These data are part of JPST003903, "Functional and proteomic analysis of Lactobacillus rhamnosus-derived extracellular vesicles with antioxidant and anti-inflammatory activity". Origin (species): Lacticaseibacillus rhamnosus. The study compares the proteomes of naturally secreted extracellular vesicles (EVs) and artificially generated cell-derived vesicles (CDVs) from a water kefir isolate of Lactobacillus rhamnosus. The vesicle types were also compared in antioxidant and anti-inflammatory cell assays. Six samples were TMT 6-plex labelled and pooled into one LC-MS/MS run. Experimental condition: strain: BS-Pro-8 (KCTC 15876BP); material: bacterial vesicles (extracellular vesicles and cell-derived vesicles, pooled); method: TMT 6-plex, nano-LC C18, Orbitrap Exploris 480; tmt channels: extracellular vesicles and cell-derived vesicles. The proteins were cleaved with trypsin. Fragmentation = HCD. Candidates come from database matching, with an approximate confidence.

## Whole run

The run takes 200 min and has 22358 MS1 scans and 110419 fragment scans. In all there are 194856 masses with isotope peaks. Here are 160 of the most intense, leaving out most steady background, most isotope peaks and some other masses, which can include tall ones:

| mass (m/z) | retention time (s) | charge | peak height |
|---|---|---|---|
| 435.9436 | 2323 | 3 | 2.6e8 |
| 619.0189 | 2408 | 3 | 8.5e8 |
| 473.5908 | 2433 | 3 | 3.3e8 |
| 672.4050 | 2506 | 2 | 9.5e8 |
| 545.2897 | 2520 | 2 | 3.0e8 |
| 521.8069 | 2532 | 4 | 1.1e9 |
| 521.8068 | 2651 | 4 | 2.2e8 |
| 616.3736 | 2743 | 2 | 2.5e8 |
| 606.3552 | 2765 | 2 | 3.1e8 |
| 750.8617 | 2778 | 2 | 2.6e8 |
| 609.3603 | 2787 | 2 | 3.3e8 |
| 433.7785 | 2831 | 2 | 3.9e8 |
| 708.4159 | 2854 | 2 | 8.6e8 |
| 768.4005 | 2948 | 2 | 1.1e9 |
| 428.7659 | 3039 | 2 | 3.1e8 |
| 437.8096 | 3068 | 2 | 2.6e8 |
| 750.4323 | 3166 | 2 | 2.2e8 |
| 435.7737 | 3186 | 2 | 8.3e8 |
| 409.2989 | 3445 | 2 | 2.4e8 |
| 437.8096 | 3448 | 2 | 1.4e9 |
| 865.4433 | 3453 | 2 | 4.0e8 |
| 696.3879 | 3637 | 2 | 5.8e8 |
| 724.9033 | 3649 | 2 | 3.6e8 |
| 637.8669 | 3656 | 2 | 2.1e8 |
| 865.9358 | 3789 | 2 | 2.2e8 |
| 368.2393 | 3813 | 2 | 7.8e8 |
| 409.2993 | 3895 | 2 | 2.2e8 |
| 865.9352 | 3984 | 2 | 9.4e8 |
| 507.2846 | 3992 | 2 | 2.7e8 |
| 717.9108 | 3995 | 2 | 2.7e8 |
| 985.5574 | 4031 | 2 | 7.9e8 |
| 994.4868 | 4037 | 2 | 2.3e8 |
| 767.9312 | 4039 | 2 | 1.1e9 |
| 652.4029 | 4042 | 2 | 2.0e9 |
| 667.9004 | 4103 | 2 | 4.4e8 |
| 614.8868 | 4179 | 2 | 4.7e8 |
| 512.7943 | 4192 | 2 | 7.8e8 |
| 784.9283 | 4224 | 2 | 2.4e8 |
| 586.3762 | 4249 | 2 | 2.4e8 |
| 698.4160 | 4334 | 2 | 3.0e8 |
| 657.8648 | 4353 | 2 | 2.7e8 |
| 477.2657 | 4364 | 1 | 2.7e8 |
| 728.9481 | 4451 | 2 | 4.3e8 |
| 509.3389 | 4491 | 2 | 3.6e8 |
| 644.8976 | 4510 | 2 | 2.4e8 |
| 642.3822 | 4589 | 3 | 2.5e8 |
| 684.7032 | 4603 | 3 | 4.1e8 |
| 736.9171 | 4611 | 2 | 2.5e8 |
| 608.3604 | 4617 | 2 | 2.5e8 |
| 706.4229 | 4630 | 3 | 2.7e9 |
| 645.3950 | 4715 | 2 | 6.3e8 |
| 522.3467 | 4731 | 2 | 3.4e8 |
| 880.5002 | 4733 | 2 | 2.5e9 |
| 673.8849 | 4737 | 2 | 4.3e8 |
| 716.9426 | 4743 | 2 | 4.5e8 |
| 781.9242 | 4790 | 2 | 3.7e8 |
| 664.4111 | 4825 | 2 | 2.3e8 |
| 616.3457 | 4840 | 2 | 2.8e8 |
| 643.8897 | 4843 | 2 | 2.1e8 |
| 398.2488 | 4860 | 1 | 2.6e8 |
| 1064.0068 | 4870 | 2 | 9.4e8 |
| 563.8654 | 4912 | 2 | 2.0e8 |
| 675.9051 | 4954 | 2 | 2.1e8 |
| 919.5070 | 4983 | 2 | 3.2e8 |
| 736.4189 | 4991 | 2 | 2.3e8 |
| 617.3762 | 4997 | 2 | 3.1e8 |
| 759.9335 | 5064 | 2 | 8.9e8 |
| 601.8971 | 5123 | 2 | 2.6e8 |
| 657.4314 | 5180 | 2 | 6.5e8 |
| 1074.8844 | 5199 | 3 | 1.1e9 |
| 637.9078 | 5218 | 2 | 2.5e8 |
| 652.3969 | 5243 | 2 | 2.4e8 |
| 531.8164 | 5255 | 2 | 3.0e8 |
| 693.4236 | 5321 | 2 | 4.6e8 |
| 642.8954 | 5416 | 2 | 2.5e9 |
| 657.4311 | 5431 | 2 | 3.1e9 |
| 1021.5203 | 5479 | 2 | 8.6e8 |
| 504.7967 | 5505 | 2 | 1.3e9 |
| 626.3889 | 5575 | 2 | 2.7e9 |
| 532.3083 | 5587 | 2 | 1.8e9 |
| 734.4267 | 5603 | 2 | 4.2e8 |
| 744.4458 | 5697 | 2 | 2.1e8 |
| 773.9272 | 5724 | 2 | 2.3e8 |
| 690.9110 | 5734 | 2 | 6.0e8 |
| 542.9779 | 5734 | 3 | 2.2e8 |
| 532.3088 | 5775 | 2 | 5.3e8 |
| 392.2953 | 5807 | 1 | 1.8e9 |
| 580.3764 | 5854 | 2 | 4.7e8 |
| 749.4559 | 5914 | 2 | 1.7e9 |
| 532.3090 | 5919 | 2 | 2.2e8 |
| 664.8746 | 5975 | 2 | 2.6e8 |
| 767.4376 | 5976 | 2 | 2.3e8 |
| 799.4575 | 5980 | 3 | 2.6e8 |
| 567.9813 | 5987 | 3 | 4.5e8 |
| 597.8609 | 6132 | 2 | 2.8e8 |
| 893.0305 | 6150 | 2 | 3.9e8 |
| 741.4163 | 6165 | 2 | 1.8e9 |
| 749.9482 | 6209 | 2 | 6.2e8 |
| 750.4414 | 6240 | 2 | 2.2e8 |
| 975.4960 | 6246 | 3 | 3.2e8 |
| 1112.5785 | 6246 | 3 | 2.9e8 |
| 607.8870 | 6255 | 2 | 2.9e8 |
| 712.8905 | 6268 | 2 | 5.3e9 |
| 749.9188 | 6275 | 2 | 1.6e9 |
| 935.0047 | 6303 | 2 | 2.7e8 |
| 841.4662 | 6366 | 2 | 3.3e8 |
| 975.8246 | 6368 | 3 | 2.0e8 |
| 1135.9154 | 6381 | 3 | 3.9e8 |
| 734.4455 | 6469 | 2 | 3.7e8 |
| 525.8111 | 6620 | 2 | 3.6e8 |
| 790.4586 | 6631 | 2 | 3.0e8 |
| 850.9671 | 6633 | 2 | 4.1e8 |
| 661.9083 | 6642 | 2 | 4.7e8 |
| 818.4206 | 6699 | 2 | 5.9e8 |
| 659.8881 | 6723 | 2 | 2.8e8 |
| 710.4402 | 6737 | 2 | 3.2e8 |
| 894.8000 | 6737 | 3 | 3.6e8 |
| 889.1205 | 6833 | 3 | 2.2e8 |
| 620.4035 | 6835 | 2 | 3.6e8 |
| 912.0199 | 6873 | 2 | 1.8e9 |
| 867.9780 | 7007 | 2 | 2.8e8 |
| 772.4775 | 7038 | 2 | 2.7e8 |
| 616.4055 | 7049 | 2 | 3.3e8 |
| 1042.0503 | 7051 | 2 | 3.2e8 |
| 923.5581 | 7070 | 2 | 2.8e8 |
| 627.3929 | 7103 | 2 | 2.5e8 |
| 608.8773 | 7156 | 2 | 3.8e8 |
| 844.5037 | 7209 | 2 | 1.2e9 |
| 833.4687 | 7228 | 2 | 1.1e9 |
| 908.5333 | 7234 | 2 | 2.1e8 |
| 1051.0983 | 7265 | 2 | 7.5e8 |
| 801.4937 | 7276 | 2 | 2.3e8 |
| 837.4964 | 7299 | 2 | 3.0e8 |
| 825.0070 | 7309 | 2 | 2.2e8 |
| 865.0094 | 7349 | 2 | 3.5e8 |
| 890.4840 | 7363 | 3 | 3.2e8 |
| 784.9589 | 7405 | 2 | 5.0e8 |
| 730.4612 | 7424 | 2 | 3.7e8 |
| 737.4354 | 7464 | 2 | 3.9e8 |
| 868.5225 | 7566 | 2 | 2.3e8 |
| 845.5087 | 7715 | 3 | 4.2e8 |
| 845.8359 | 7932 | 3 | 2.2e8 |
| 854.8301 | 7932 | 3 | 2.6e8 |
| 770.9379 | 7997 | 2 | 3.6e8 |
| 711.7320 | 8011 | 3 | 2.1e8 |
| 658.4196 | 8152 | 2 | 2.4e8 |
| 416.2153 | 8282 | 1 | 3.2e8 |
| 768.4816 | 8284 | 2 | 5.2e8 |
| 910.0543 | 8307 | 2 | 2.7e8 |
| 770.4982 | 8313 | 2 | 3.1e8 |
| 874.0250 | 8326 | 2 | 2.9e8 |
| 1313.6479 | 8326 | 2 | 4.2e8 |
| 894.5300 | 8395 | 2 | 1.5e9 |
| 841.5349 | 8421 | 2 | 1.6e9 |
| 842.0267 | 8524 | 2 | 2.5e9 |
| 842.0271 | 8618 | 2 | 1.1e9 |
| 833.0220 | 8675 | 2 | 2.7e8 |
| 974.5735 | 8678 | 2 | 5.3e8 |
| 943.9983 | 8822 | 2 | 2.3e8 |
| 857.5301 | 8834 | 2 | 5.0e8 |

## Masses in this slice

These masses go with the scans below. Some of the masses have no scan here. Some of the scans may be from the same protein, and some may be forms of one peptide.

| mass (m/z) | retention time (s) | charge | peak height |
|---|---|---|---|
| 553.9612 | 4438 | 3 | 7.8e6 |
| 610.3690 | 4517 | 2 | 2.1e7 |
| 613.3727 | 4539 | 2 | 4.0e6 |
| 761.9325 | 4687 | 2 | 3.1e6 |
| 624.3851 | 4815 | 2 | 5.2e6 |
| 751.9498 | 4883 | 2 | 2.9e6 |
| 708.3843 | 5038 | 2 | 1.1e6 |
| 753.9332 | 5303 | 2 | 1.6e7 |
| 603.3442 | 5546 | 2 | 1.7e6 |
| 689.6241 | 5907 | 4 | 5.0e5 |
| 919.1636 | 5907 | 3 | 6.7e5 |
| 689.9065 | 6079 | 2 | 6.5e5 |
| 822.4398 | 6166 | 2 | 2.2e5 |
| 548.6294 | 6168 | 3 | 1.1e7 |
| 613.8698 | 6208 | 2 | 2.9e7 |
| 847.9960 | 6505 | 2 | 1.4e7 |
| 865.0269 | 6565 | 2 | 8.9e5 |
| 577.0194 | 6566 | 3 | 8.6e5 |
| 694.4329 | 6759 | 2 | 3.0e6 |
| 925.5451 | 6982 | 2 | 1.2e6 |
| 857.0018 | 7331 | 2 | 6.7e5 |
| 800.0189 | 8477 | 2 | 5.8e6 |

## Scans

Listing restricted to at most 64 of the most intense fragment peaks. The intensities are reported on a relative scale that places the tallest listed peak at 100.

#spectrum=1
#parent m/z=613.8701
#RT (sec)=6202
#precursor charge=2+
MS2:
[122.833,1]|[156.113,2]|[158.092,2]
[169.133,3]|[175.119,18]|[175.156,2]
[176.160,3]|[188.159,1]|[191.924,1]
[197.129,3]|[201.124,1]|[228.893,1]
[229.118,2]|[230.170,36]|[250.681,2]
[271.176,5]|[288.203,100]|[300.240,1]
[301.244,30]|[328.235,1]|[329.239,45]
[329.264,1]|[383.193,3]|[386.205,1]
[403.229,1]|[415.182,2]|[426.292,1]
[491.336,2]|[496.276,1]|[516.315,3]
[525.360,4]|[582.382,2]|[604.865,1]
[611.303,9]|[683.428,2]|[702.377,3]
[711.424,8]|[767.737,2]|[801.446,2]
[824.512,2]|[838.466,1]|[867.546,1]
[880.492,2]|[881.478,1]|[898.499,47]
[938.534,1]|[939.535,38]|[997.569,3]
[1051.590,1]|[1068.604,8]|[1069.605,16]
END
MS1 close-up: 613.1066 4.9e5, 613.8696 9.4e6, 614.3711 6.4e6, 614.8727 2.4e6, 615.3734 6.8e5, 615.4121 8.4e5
Marked peaks: 175.119 (y1), 288.203 (y2), 403.229 (y3), 516.315 (y4), 702.377 (y6), 801.446 (y7), 898.499 (y8), 329.239 (b1), 426.292 (b2), 525.360 (b3), 582.382 (b4), 711.424 (b5), 824.512 (b6), 939.535 (b7), 158.092 (y1-NH3), 271.176 (y2-NH3), 386.205 (y3-NH3), 880.492 (y8-H2O), 881.478 (y8-NH3), 301.244 (a1), 683.428 (a5), 604.865 (precursor-H2O^2), 169.133 (int(PV-CO)), 197.129 (int(PV)), 201.124 (int(LD-CO)), 229.118 (int(LD)), 383.193 (int(PVGE)), 415.182 (int(GELD)), 496.276 (int(PVGEL)), 611.303 (int(PVGELD)), 230.170 (cleaved tag)
Peptide call: (+229.16)-VPVGELDIR (prob. 0.99)

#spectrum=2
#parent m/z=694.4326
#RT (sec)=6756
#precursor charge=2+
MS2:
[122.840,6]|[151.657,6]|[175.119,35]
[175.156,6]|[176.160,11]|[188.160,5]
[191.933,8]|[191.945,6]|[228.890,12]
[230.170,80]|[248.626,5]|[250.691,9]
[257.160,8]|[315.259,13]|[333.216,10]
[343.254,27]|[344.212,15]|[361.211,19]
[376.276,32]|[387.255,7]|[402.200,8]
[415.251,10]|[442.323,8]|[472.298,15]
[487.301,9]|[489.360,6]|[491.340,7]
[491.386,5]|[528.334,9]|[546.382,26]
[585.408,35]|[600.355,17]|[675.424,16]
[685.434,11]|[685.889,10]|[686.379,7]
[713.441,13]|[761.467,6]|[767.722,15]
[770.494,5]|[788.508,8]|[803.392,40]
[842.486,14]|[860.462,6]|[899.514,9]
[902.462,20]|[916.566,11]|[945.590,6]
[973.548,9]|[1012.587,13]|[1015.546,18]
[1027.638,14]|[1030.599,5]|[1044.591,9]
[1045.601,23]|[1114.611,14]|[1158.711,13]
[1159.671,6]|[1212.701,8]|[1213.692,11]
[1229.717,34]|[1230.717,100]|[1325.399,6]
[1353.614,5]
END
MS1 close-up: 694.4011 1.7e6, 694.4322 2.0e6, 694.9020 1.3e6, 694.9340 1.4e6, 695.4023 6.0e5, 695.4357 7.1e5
Marked peaks: 376.276 (y1), 489.360 (y2), 546.382 (y3), 675.424 (y4), 788.508 (y5), 916.566 (y6), 1045.601 (y7), 343.254 (b1), 472.298 (b2), 600.355 (b3), 713.441 (b4), 842.486 (b5), 1012.587 (b7), 770.494 (y5-H2O), 315.259 (a1), 230.170 (cleaved tag)
Peptide call: (+229.16)-LEQLEGLK(+229.16) (prob. 0.99)

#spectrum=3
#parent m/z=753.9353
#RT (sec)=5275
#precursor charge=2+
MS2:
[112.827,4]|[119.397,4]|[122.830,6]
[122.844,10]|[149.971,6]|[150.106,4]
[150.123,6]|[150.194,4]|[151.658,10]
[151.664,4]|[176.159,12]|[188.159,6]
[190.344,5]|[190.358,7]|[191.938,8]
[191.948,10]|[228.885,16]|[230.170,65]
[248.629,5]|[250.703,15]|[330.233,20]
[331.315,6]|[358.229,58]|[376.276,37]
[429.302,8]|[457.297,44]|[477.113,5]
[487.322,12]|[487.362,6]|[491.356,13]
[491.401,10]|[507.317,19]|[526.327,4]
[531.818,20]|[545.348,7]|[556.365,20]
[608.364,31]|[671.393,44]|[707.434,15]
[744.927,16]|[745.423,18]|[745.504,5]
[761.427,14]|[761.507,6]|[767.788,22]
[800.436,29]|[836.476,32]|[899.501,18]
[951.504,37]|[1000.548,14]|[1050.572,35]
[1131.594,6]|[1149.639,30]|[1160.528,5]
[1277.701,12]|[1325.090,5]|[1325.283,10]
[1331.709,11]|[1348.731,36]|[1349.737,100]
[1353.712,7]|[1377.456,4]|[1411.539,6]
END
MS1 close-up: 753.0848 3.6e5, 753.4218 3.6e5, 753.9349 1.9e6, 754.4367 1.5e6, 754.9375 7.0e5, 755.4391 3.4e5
Marked peaks: 376.276 (y1), 507.317 (y2), 608.364 (y3), 707.434 (y4), 836.476 (y5), 951.504 (y6), 1050.572 (y7), 1149.639 (y8), 358.229 (b1), 457.297 (b2), 556.365 (b3), 671.393 (b4), 800.436 (b5), 899.501 (b6), 1000.548 (b7), 1131.594 (b8), 330.233 (a1), 429.302 (a2), 744.927 (precursor-H2O^2), 745.423 (precursor-NH3^2), 230.170 (cleaved tag)
Peptide call: (+229.16)-QVVDEVTMK(+229.16) (prob. 0.99)

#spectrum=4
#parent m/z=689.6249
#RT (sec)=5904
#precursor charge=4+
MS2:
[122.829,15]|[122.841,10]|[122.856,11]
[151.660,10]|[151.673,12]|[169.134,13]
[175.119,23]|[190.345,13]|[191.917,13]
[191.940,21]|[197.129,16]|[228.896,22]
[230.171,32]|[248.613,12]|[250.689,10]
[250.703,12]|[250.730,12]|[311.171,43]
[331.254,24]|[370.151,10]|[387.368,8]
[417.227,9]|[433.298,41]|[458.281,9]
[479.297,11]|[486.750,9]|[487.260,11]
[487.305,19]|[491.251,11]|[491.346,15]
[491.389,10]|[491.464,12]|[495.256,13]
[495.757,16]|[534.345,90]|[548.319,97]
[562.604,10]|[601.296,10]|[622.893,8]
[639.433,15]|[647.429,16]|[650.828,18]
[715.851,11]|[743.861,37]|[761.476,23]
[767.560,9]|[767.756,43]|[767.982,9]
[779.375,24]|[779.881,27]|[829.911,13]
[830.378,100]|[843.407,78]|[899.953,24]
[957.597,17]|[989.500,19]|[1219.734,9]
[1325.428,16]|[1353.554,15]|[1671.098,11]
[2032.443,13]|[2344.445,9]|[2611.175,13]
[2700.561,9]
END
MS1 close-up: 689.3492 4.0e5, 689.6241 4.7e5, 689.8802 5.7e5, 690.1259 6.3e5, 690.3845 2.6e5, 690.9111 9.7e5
Marked peaks: 433.298 (y2), 534.345 (y3), 647.429 (y4), 761.476 (y5), 957.597 (y7), 479.297 (y7^2), 458.281 (b2), 989.500 (b6), 495.256 (b6^2), 601.296 (b8^2), 650.828 (b9^2), 743.861 (b11^2), 779.375 (b12^2), 843.407 (b13^2), 562.604 (b13^3), 899.953 (b14^2), 311.171 (int(PVN)), 230.171 (cleaved tag), 779.881 (b12^2+i)
Peptide call: (+229.16)-IDHEHQPDVEGAQLPVNITGK(+229.16) (prob. 0.99)

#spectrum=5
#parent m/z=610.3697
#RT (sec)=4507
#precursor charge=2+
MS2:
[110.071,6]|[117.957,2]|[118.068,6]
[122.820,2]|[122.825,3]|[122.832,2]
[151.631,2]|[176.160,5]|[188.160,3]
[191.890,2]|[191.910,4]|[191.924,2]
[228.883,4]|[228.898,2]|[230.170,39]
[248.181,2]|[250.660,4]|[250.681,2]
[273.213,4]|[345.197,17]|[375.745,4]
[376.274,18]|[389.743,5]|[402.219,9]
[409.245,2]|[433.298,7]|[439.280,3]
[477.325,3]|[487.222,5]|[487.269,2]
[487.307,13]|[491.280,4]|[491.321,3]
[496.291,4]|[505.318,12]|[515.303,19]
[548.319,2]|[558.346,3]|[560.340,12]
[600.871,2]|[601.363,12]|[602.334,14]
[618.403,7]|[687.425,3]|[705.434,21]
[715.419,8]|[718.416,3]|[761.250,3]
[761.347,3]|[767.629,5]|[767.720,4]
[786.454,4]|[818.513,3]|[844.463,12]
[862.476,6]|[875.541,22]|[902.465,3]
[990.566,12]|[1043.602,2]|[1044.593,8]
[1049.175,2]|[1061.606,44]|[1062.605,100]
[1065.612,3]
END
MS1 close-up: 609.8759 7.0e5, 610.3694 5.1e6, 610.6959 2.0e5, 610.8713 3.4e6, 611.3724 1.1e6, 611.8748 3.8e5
Marked peaks: 376.274 (y1), 505.318 (y2), 618.403 (y3), 705.434 (y4), 818.513 (y5), 875.541 (y6), 345.197 (b1), 402.219 (b2), 515.303 (b3), 602.334 (b4), 715.419 (b5), 844.463 (b6), 687.425 (y4-H2O), 487.307 (a3), 601.363 (precursor-H2O^2), 230.170 (cleaved tag)
Peptide call: (+229.16)-DGISIEK(+229.16) (prob. 0.99)

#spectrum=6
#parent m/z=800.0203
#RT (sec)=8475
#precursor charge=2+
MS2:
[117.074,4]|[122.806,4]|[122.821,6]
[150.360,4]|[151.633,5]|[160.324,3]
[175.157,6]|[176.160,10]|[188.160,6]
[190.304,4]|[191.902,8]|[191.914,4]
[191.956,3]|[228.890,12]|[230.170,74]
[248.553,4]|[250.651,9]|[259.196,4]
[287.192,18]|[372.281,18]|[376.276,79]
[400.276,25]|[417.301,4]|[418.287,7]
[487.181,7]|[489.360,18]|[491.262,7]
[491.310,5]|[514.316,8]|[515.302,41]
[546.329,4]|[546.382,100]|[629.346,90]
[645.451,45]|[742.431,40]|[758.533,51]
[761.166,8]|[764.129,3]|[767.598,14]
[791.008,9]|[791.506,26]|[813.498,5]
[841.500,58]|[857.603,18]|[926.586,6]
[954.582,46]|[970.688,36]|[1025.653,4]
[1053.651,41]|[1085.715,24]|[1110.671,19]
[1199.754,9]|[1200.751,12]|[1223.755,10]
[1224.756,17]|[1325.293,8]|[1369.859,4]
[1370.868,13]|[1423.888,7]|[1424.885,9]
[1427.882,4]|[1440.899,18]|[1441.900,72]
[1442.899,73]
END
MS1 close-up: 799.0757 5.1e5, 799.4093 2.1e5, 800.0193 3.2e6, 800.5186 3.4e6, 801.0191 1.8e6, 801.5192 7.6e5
Marked peaks: 376.276 (y1), 489.360 (y2), 546.382 (y3), 645.451 (y4), 758.533 (y5), 857.603 (y6), 970.688 (y7), 1085.715 (y8), 1199.754 (y9), 287.192 (b1), 400.276 (b2), 514.316 (b3), 629.346 (b4), 742.431 (b5), 841.500 (b6), 954.582 (b7), 1053.651 (b8), 1110.671 (b9), 1223.755 (b10), 259.196 (a1), 372.281 (a2), 926.586 (a7), 1025.653 (a8), 791.008 (precursor-H2O^2), 791.506 (precursor-NH3^2), 230.170 (cleaved tag), 1200.751 (y9+i)
Peptide call: (+229.16)-GLNDLVLVGIK(+229.16) (prob. 0.99)

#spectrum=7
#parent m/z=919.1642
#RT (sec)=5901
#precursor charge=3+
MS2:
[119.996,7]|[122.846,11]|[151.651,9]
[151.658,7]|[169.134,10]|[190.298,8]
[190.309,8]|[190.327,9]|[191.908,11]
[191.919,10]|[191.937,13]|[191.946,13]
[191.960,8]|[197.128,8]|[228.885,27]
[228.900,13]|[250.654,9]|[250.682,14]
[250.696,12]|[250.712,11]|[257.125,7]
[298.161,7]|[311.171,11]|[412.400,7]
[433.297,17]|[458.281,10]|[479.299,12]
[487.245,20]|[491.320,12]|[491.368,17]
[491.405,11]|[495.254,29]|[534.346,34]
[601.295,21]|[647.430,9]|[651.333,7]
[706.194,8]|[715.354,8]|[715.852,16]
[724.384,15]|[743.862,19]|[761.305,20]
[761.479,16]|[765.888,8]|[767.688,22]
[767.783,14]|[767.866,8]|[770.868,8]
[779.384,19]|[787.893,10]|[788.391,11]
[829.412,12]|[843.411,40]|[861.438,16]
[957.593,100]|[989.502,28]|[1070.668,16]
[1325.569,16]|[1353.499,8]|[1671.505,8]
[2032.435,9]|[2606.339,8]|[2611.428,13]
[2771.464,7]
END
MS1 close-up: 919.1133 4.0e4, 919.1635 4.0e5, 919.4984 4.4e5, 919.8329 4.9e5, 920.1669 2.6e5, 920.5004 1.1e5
The same neutral mass as scan 4, at another charge and at about the same time. Shared peaks include scan 4's b12^2, b13^2, y2, y3, y4, y5, y7 and y7^2.
Marked peaks: 433.297 (y2), 534.346 (y3), 647.430 (y4), 761.479 (y5), 957.593 (y7), 479.299 (y7^2), 1070.668 (y8), 458.281 (b2), 724.384 (b4), 861.438 (b5), 989.502 (b6), 495.254 (b6^2), 601.295 (b8^2), 715.354 (b10^2), 743.862 (b11^2), 779.384 (b12^2), 843.411 (b13^2), 770.868 (b12-NH3^2), 169.134 (int(PV-CO)), 197.128 (int(PV)), 257.125 (int(GAQ)), 311.171 (int(PVN))
Peptide call: (+229.16)-IDHEHQPDVEGAQLPVNITGK(+229.16) (prob. 0.99)

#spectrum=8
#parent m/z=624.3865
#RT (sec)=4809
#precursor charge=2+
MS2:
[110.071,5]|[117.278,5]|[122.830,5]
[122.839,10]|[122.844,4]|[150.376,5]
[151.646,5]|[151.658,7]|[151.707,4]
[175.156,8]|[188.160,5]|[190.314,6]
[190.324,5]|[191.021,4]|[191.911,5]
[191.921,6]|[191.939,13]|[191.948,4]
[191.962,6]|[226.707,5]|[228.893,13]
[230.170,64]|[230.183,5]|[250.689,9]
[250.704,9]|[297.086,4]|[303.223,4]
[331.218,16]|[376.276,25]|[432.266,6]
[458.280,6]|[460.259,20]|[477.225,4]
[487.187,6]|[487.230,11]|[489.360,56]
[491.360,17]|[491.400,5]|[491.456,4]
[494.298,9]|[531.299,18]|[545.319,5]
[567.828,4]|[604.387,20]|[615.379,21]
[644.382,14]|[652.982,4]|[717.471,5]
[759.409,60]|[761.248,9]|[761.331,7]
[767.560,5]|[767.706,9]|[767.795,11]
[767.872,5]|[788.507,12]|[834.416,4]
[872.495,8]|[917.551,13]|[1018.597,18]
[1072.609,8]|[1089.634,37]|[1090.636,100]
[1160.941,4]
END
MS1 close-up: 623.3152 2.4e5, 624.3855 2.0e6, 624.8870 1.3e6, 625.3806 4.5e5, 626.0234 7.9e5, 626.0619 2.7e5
Marked peaks: 376.276 (y1), 489.360 (y2), 604.387 (y3), 717.471 (y4), 788.507 (y5), 917.551 (y6), 331.218 (b1), 460.259 (b2), 531.299 (b3), 644.382 (b4), 759.409 (b5), 872.495 (b6), 303.223 (a1), 432.266 (a2), 615.379 (precursor-H2O^2), 230.170 (cleaved tag)
Peptide call: (+229.16)-TEAIDLK(+229.16) (prob. 0.99)

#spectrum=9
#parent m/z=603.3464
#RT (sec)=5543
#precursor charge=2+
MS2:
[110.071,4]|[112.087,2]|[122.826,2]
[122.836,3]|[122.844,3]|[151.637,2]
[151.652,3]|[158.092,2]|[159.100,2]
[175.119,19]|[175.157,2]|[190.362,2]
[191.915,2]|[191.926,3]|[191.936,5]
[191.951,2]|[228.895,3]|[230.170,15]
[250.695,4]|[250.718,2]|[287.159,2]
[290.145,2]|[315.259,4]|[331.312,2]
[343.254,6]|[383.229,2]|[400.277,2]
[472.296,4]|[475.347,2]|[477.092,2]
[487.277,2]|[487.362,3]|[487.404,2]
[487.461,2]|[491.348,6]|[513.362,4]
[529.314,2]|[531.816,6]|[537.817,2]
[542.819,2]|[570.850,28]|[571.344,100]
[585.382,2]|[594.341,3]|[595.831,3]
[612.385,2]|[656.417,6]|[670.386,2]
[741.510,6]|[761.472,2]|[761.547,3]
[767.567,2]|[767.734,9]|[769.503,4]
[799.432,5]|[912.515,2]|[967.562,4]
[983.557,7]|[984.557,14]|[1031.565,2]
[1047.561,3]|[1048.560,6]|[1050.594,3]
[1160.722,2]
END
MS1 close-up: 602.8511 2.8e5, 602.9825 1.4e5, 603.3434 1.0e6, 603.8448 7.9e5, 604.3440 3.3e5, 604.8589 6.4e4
Marked peaks: 175.119 (y1), 290.145 (y2), 343.254 (b1), 472.296 (b2), 585.382 (b3), 656.417 (b4), 769.503 (b5), 1031.565 (b7), 158.092 (y1-NH3), 670.386 (y6-CH4SO), 799.432 (y7-CH4SO), 967.562 (b7-CH4SO), 315.259 (a1), 741.510 (a5), 571.344 (precursor-CH4SO^2), 594.341 (precursor-H2O^2), 112.087 (Imm-R-NH3), 230.170 (cleaved tag)
Peptide call: (+229.16)-IEIAIM(+15.99)DR (prob. 0.90)

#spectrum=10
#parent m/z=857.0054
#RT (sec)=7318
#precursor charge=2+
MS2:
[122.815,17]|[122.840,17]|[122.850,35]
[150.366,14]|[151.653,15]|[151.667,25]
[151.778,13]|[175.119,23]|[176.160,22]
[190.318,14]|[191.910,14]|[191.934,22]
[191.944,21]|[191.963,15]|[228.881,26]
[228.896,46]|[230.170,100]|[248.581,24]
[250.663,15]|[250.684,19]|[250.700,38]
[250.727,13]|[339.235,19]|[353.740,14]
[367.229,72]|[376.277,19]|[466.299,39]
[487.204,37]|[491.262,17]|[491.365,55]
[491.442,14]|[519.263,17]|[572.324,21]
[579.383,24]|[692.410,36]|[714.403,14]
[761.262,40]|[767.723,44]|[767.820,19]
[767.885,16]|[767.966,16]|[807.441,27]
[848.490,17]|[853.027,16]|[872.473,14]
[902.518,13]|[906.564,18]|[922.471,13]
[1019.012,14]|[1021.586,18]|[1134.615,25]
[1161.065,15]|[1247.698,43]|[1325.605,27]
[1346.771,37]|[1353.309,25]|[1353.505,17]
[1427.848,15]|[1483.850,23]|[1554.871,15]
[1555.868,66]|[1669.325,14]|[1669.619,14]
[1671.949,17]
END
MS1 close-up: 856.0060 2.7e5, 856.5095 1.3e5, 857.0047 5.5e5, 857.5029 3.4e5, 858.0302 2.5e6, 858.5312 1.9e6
Marked peaks: 175.119 (y1), 692.410 (y6), 807.441 (y7), 922.471 (y8), 1134.615 (y10), 1247.698 (y11), 1346.771 (y12), 367.229 (b1), 466.299 (b2), 579.383 (b3), 906.564 (b6), 1021.586 (b7), 339.235 (a1), 848.490 (precursor-NH3^2), 230.170 (cleaved tag)
Peptide call: (+229.16)-HVILVDDVIFTGR (prob. 0.90)

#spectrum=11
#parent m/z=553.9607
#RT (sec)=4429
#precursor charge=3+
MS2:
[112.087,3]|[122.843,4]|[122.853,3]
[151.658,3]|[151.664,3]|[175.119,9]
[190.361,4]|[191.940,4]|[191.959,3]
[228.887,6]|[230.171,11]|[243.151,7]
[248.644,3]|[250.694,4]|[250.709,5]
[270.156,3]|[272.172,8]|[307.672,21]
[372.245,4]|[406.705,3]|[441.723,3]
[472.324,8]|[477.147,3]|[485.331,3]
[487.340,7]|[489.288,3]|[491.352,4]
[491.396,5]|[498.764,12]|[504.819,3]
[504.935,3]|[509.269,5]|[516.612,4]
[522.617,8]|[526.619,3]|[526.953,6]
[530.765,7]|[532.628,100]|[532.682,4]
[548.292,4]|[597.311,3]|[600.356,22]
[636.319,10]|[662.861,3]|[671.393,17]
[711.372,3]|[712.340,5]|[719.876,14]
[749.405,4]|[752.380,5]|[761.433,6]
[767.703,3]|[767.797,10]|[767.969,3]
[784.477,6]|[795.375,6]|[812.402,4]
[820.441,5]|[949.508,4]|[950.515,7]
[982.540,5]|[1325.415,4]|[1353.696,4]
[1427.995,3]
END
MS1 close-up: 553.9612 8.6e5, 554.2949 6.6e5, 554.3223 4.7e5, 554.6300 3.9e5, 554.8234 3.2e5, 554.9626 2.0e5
Marked peaks: 175.119 (y1), 272.172 (y2), 243.151 (y4^2), 307.672 (y5^2), 530.765 (y9^2), 372.245 (b2), 485.331 (b3), 600.356 (b4), 671.393 (b5), 784.477 (b6), 597.311 (y5-NH3), 712.340 (y6-NH3), 812.402 (y7-CH4SO), 498.764 (y9-CH4SO^2), 982.540 (b8-CH4SO), 532.628 (precursor-CH4SO^3), 112.087 (Imm-R-NH3), 230.171 (cleaved tag)
Peptide call: (+229.16)-AALDALM(+15.99)DEGRPR (prob. 0.99)

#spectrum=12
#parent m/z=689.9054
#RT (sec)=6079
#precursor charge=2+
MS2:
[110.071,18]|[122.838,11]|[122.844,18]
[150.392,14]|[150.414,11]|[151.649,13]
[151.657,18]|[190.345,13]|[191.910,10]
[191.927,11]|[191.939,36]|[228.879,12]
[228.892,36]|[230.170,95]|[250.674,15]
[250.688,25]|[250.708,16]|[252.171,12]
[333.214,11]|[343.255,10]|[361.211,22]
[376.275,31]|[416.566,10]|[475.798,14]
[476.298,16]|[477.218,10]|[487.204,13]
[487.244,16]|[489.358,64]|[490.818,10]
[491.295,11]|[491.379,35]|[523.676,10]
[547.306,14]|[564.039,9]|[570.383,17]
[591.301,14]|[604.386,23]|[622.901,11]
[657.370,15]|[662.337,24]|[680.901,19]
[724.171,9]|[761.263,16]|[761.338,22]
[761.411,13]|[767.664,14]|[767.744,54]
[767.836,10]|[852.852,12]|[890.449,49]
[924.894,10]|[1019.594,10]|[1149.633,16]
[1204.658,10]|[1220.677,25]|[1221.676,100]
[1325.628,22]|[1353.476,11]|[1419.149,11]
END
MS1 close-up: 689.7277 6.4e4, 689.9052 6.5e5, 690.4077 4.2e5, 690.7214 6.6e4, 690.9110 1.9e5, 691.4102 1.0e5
Compared with scan 8, this peptide measures about 131.04 Da heavier. The peaks in common include scan 8's y1, y2 and y3. Shifted by that mass: that scan's b2 to 591.301 (b3 here), b3 to 662.337 (b4 here), b5 to 890.449 (b6 here).
Marked peaks: 376.275 (y1), 489.358 (y2), 604.386 (y3), 361.211 (b1), 591.301 (b3), 662.337 (b4), 890.449 (b6), 333.214 (a1), 680.901 (precursor-H2O^2), 230.170 (cleaved tag)
Peptide call: (+229.16)-MTEAIDLK(+229.16) (prob. 0.80)

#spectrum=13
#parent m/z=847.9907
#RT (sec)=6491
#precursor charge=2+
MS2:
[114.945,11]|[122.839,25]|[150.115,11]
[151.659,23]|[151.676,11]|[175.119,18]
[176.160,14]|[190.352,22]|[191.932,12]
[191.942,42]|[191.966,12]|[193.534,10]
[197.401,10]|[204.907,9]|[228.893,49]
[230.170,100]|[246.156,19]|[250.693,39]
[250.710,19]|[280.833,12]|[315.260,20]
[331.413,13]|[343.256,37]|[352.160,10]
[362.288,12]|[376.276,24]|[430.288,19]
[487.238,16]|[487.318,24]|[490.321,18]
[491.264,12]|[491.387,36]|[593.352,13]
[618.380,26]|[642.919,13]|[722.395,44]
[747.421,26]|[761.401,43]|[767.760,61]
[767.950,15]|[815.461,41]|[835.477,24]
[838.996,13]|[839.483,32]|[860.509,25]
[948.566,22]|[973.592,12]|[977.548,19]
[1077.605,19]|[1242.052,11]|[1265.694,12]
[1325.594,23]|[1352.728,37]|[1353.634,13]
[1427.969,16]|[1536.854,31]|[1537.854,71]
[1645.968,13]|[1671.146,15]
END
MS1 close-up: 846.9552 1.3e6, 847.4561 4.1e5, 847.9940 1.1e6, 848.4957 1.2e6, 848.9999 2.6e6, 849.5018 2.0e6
Marked peaks: 376.276 (y1), 490.321 (y2), 618.380 (y3), 747.421 (y4), 860.509 (y5), 973.592 (y6), 1265.694 (y8), 1352.728 (y9), 343.256 (b1), 430.288 (b2), 593.352 (b3), 722.395 (b4), 835.477 (b5), 948.566 (b6), 1077.605 (b7), 315.260 (a1), 838.996 (precursor-H2O^2), 839.483 (precursor-NH3^2), 230.170 (cleaved tag)
Peptide call: (+229.16)-ISYEIIEQNK(+229.16) (prob. 0.99)

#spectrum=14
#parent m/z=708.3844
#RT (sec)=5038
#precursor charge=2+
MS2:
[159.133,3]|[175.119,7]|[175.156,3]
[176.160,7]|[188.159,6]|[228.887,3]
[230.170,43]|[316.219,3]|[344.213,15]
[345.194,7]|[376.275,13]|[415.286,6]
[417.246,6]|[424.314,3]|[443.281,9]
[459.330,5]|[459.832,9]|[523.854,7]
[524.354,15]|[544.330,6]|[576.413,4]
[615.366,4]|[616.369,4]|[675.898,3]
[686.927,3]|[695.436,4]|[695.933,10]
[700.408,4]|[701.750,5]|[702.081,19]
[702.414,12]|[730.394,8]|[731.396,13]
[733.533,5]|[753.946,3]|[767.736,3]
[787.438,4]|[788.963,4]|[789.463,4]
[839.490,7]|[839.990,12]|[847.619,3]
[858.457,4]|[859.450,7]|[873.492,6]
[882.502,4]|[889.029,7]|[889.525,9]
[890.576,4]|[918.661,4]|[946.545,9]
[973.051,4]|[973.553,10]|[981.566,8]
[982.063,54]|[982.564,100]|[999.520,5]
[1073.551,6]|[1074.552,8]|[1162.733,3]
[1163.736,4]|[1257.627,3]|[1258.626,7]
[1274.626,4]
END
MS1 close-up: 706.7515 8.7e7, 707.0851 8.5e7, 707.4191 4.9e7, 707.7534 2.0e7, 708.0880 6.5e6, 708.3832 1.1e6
Marked peaks: 175.119 (y1), 417.246 (y3), 700.408 (b4), 787.438 (b5), 999.520 (b7), 230.170 (cleaved tag)
Peptide call: (+229.16)-EELVSPDLER (prob. 0.90)

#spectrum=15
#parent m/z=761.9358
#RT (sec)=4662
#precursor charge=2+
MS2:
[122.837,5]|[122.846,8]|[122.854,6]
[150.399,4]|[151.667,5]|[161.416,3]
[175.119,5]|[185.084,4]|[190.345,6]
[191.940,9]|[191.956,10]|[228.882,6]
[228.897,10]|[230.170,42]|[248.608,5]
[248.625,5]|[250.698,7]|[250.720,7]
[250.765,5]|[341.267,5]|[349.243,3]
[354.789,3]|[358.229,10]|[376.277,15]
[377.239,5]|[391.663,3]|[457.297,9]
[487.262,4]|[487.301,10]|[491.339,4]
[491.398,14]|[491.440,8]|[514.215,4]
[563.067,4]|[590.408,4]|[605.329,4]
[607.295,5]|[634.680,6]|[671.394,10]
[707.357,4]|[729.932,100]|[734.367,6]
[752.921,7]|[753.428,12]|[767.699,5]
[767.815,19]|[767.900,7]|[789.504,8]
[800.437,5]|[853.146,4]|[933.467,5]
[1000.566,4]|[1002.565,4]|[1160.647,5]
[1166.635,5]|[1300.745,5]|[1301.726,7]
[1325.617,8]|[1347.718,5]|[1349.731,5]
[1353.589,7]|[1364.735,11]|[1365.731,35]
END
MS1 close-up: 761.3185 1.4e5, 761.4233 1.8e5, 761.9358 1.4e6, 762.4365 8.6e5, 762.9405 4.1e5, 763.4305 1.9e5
Relative to scan 3, this peptide measures about 16.00 Da heavier. Recurring here: scan 3's b1, b2, b4, b5 and y1.
Marked peaks: 376.277 (y1), 358.229 (b1), 457.297 (b2), 671.394 (b4), 800.437 (b5), 1002.565 (y7-CH4SO), 729.932 (precursor-CH4SO^2), 752.921 (precursor-H2O^2), 230.170 (cleaved tag), 753.428 (precursor-H2O^2+i)
Peptide call: (+229.16)-QVVDEVTM(+15.99)K(+229.16) (prob. 0.90)

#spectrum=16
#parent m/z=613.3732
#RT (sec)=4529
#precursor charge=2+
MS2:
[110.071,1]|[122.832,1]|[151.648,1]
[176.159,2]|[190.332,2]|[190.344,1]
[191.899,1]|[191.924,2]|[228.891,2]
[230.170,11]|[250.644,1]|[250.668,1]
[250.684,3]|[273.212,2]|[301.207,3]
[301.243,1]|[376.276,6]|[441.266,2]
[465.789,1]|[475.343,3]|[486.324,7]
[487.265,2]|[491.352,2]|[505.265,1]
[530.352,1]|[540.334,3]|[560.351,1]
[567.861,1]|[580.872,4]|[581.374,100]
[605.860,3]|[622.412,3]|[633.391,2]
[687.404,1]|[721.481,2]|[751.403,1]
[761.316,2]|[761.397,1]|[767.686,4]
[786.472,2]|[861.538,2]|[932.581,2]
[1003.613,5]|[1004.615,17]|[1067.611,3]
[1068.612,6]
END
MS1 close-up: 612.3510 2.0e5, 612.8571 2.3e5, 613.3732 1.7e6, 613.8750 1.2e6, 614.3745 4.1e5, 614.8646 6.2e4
Marked peaks: 376.276 (y1), 475.343 (y2), 622.412 (y3), 721.481 (y4), 301.207 (b1), 505.265 (b3), 751.403 (b5), 861.538 (y6-CH4SO), 441.266 (b3-CH4SO), 540.334 (b4-CH4SO), 687.404 (b5-CH4SO), 786.472 (b6-CH4SO), 273.212 (a1), 581.374 (precursor-CH4SO^2), 230.170 (cleaved tag)
Peptide call: (+229.16)-AGM(+15.99)VFVK(+229.16) (prob. 0.90)

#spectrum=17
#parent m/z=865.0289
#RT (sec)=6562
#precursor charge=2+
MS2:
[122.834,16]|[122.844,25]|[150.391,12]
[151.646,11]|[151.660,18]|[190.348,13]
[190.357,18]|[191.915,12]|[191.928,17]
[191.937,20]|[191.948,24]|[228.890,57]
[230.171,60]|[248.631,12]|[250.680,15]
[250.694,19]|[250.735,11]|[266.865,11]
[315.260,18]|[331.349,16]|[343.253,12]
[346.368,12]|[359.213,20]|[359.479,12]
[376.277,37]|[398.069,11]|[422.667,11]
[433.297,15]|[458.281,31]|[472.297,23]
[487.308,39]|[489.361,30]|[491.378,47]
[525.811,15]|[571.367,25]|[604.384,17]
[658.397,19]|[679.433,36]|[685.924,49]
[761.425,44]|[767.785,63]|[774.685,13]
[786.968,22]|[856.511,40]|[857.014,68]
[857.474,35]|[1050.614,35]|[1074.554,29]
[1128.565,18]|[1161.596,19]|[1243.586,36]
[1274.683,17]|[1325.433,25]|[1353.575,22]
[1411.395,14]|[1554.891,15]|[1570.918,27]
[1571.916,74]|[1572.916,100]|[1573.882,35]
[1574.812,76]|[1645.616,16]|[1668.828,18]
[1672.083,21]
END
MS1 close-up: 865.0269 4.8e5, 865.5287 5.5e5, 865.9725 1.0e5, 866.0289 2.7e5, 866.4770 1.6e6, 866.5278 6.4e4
Marked peaks: 376.277 (y1), 433.297 (y2), 679.433 (y4), 685.924 (y10^2), 359.213 (b1), 472.297 (b2), 1050.614 (b7), 525.811 (b7^2), 856.511 (precursor-NH3^2), 230.171 (cleaved tag), 857.014 (precursor-NH3^2+i)
Peptide call: (+229.16)-ELPIRPDFVGK(+229.16) (prob. 0.95)

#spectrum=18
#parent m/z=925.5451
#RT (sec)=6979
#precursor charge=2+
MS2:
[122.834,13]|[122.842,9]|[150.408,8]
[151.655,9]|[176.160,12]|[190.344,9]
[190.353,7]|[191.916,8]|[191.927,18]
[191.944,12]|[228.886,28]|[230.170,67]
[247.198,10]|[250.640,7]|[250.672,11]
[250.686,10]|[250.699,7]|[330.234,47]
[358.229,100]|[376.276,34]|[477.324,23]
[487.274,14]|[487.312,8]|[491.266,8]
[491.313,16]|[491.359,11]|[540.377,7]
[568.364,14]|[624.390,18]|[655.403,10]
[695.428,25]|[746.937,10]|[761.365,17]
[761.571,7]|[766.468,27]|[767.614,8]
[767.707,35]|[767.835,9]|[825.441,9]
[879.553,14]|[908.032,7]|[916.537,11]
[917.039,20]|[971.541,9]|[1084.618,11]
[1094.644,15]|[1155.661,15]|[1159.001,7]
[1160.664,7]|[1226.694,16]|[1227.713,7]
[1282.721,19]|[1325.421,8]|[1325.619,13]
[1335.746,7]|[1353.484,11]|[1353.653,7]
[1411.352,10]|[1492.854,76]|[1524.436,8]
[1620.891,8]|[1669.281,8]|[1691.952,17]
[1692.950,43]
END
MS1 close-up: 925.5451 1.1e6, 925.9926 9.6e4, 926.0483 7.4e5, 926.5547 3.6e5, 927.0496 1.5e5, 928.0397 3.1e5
Marked peaks: 376.276 (y1), 477.324 (y2), 624.390 (y3), 695.428 (y4), 766.468 (y5), 879.553 (y6), 1094.644 (y8), 1282.721 (y10), 1492.854 (y12), 746.937 (y12^2), 358.229 (b1), 568.364 (b3), 655.403 (b4), 971.541 (b7), 1084.618 (b8), 1155.661 (b9), 1226.694 (b10), 330.234 (a1), 540.377 (a3), 916.537 (precursor-H2O^2), 917.039 (precursor-NH3^2), 230.170 (cleaved tag)
Peptide call: (+229.16)-QPLSTSQLAAFTK(+229.16) (prob. 0.99)

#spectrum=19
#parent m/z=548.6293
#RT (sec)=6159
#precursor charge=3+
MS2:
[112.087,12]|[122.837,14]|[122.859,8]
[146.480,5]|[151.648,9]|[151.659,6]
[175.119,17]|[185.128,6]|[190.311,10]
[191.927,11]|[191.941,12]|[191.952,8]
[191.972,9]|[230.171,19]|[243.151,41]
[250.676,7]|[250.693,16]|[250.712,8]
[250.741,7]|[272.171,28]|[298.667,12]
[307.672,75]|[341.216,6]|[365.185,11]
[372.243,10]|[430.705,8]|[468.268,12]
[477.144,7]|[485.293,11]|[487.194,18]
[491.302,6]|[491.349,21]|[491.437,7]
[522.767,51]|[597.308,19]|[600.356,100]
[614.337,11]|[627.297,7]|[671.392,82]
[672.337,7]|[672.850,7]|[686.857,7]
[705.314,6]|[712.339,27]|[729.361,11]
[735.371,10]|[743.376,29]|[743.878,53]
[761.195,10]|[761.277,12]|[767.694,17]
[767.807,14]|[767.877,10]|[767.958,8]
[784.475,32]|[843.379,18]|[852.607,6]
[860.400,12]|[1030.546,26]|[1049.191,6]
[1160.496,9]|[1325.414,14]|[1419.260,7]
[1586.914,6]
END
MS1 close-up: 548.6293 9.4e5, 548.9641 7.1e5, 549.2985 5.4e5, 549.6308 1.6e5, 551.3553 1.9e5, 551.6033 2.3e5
Compared with scan 11, the neutral mass is about 15.99 Da lighter. The peaks in common include that scan's b2, b4, b5, b6, y1, y2, y4^2 and y5^2. Shifted by that mass, divided by the ion's charge: scan 11's y9^2 to 522.767.
Marked peaks: 175.119 (y1), 272.171 (y2), 485.293 (y4), 243.151 (y4^2), 614.337 (y5), 307.672 (y5^2), 729.361 (y6), 365.185 (y6^2), 860.400 (y7), 430.705 (y7^2), 522.767 (y9^2), 672.337 (y12^2), 372.243 (b2), 600.356 (b4), 671.392 (b5), 784.475 (b6), 1030.546 (b8), 686.857 (b11^2), 468.268 (y4-NH3), 597.308 (y5-NH3), 298.667 (y5-H2O^2), 712.339 (y6-NH3), 843.379 (y7-NH3), 185.128 (int(AL)), 112.087 (Imm-R-NH3), 230.171 (cleaved tag)
Peptide call: (+229.16)-AALDALMDEGRPR (prob. 0.99)

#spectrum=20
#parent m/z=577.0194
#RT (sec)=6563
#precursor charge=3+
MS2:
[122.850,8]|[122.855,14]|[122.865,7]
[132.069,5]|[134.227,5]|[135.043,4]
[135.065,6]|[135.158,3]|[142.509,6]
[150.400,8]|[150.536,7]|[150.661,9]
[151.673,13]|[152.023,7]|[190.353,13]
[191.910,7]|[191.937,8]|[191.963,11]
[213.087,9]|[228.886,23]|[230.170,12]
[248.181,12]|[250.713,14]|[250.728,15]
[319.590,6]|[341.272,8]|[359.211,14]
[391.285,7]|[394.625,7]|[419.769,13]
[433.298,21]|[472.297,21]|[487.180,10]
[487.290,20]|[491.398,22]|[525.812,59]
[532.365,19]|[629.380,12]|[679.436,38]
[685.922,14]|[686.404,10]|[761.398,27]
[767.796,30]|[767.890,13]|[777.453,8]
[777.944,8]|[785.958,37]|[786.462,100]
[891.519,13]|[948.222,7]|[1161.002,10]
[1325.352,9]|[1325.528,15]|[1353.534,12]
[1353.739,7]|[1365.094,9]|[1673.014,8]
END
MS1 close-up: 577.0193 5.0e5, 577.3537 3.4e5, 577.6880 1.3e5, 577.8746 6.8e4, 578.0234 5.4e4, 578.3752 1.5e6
The same neutral mass as scan 17, at another charge and at about the same time. Recurring here: that scan's b1, b2, b7^2, y2, y4 and y10^2.
Marked peaks: 433.298 (y2), 532.365 (y3), 679.436 (y4), 891.519 (y6), 629.380 (y9^2), 685.922 (y10^2), 359.211 (b1), 472.297 (b2), 419.769 (b5^2), 525.812 (b7^2), 230.170 (cleaved tag)
Peptide call: (+229.16)-ELPIRPDFVGK(+229.16) (prob. 0.99)

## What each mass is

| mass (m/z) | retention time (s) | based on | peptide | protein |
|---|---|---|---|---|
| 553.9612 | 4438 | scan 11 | (+229.16)-AALDALM(+15.99)DEGRPR | pyrR |
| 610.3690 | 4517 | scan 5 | (+229.16)-DGISIEK(+229.16) | pyrR |
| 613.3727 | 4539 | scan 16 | (+229.16)-AGM(+15.99)VFVK(+229.16) | efp |
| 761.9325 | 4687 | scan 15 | (+229.16)-QVVDEVTM(+15.99)K(+229.16) | pyrR |
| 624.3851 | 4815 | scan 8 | (+229.16)-TEAIDLK(+229.16) | efp |
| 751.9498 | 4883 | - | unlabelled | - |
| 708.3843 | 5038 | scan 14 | (+229.16)-EELVSPDLER | dapF |
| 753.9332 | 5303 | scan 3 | (+229.16)-QVVDEVTMK(+229.16) | pyrR |
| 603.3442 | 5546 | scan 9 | (+229.16)-IEIAIM(+15.99)DR | efp |
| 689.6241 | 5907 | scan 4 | (+229.16)-IDHEHQPDVEGAQLPVNITGK(+229.16) | pyrR |
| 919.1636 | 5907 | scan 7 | (+229.16)-IDHEHQPDVEGAQLPVNITGK(+229.16) | pyrR |
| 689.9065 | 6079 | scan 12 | (+229.16)-MTEAIDLK(+229.16) (uncertain) | efp, if the peptide is right |
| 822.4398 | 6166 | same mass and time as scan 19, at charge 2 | (+229.16)-AALDALMDEGRPR | pyrR |
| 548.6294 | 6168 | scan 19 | (+229.16)-AALDALMDEGRPR | pyrR |
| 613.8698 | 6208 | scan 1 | (+229.16)-VPVGELDIR | pyrR |
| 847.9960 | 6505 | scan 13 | (+229.16)-ISYEIIEQNK(+229.16) | pyrR |
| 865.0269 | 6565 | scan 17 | (+229.16)-ELPIRPDFVGK(+229.16) | pyrR |
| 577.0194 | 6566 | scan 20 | (+229.16)-ELPIRPDFVGK(+229.16) | pyrR |
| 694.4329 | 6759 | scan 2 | (+229.16)-LEQLEGLK(+229.16) | pyrR |
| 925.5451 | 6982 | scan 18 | (+229.16)-QPLSTSQLAAFTK(+229.16) | dapF |
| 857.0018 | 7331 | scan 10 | (+229.16)-HVILVDDVIFTGR | pyrR |
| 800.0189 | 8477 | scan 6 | (+229.16)-GLNDLVLVGIK(+229.16) | pyrR |

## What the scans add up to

- Scans 1, 2, 3, 4, 5, 6, 7, 10, 11, 13, 15, 17, 19 and 20: 10 peptides of Bifunctional protein PyrR (pyrR, A0A0D6UDR4). These scans cover residues 6-14, 20-40, 54-70, 79-112, 116-128, 142-152 and 173-179 of its 182 residues.
- Scans 8, 9 and 16: 3 peptides of Elongation factor P (efp, A0A0J6V0U2). These scans cover residues 2-15 and 60-67 of its 187 residues. Scan 12 may belong here too.
- Scans 14 and 18: 2 peptides of Diaminopimelate epimerase (dapF, A0A508YNA1). These scans cover residues 24-36 and 177-186 of its 335 residues.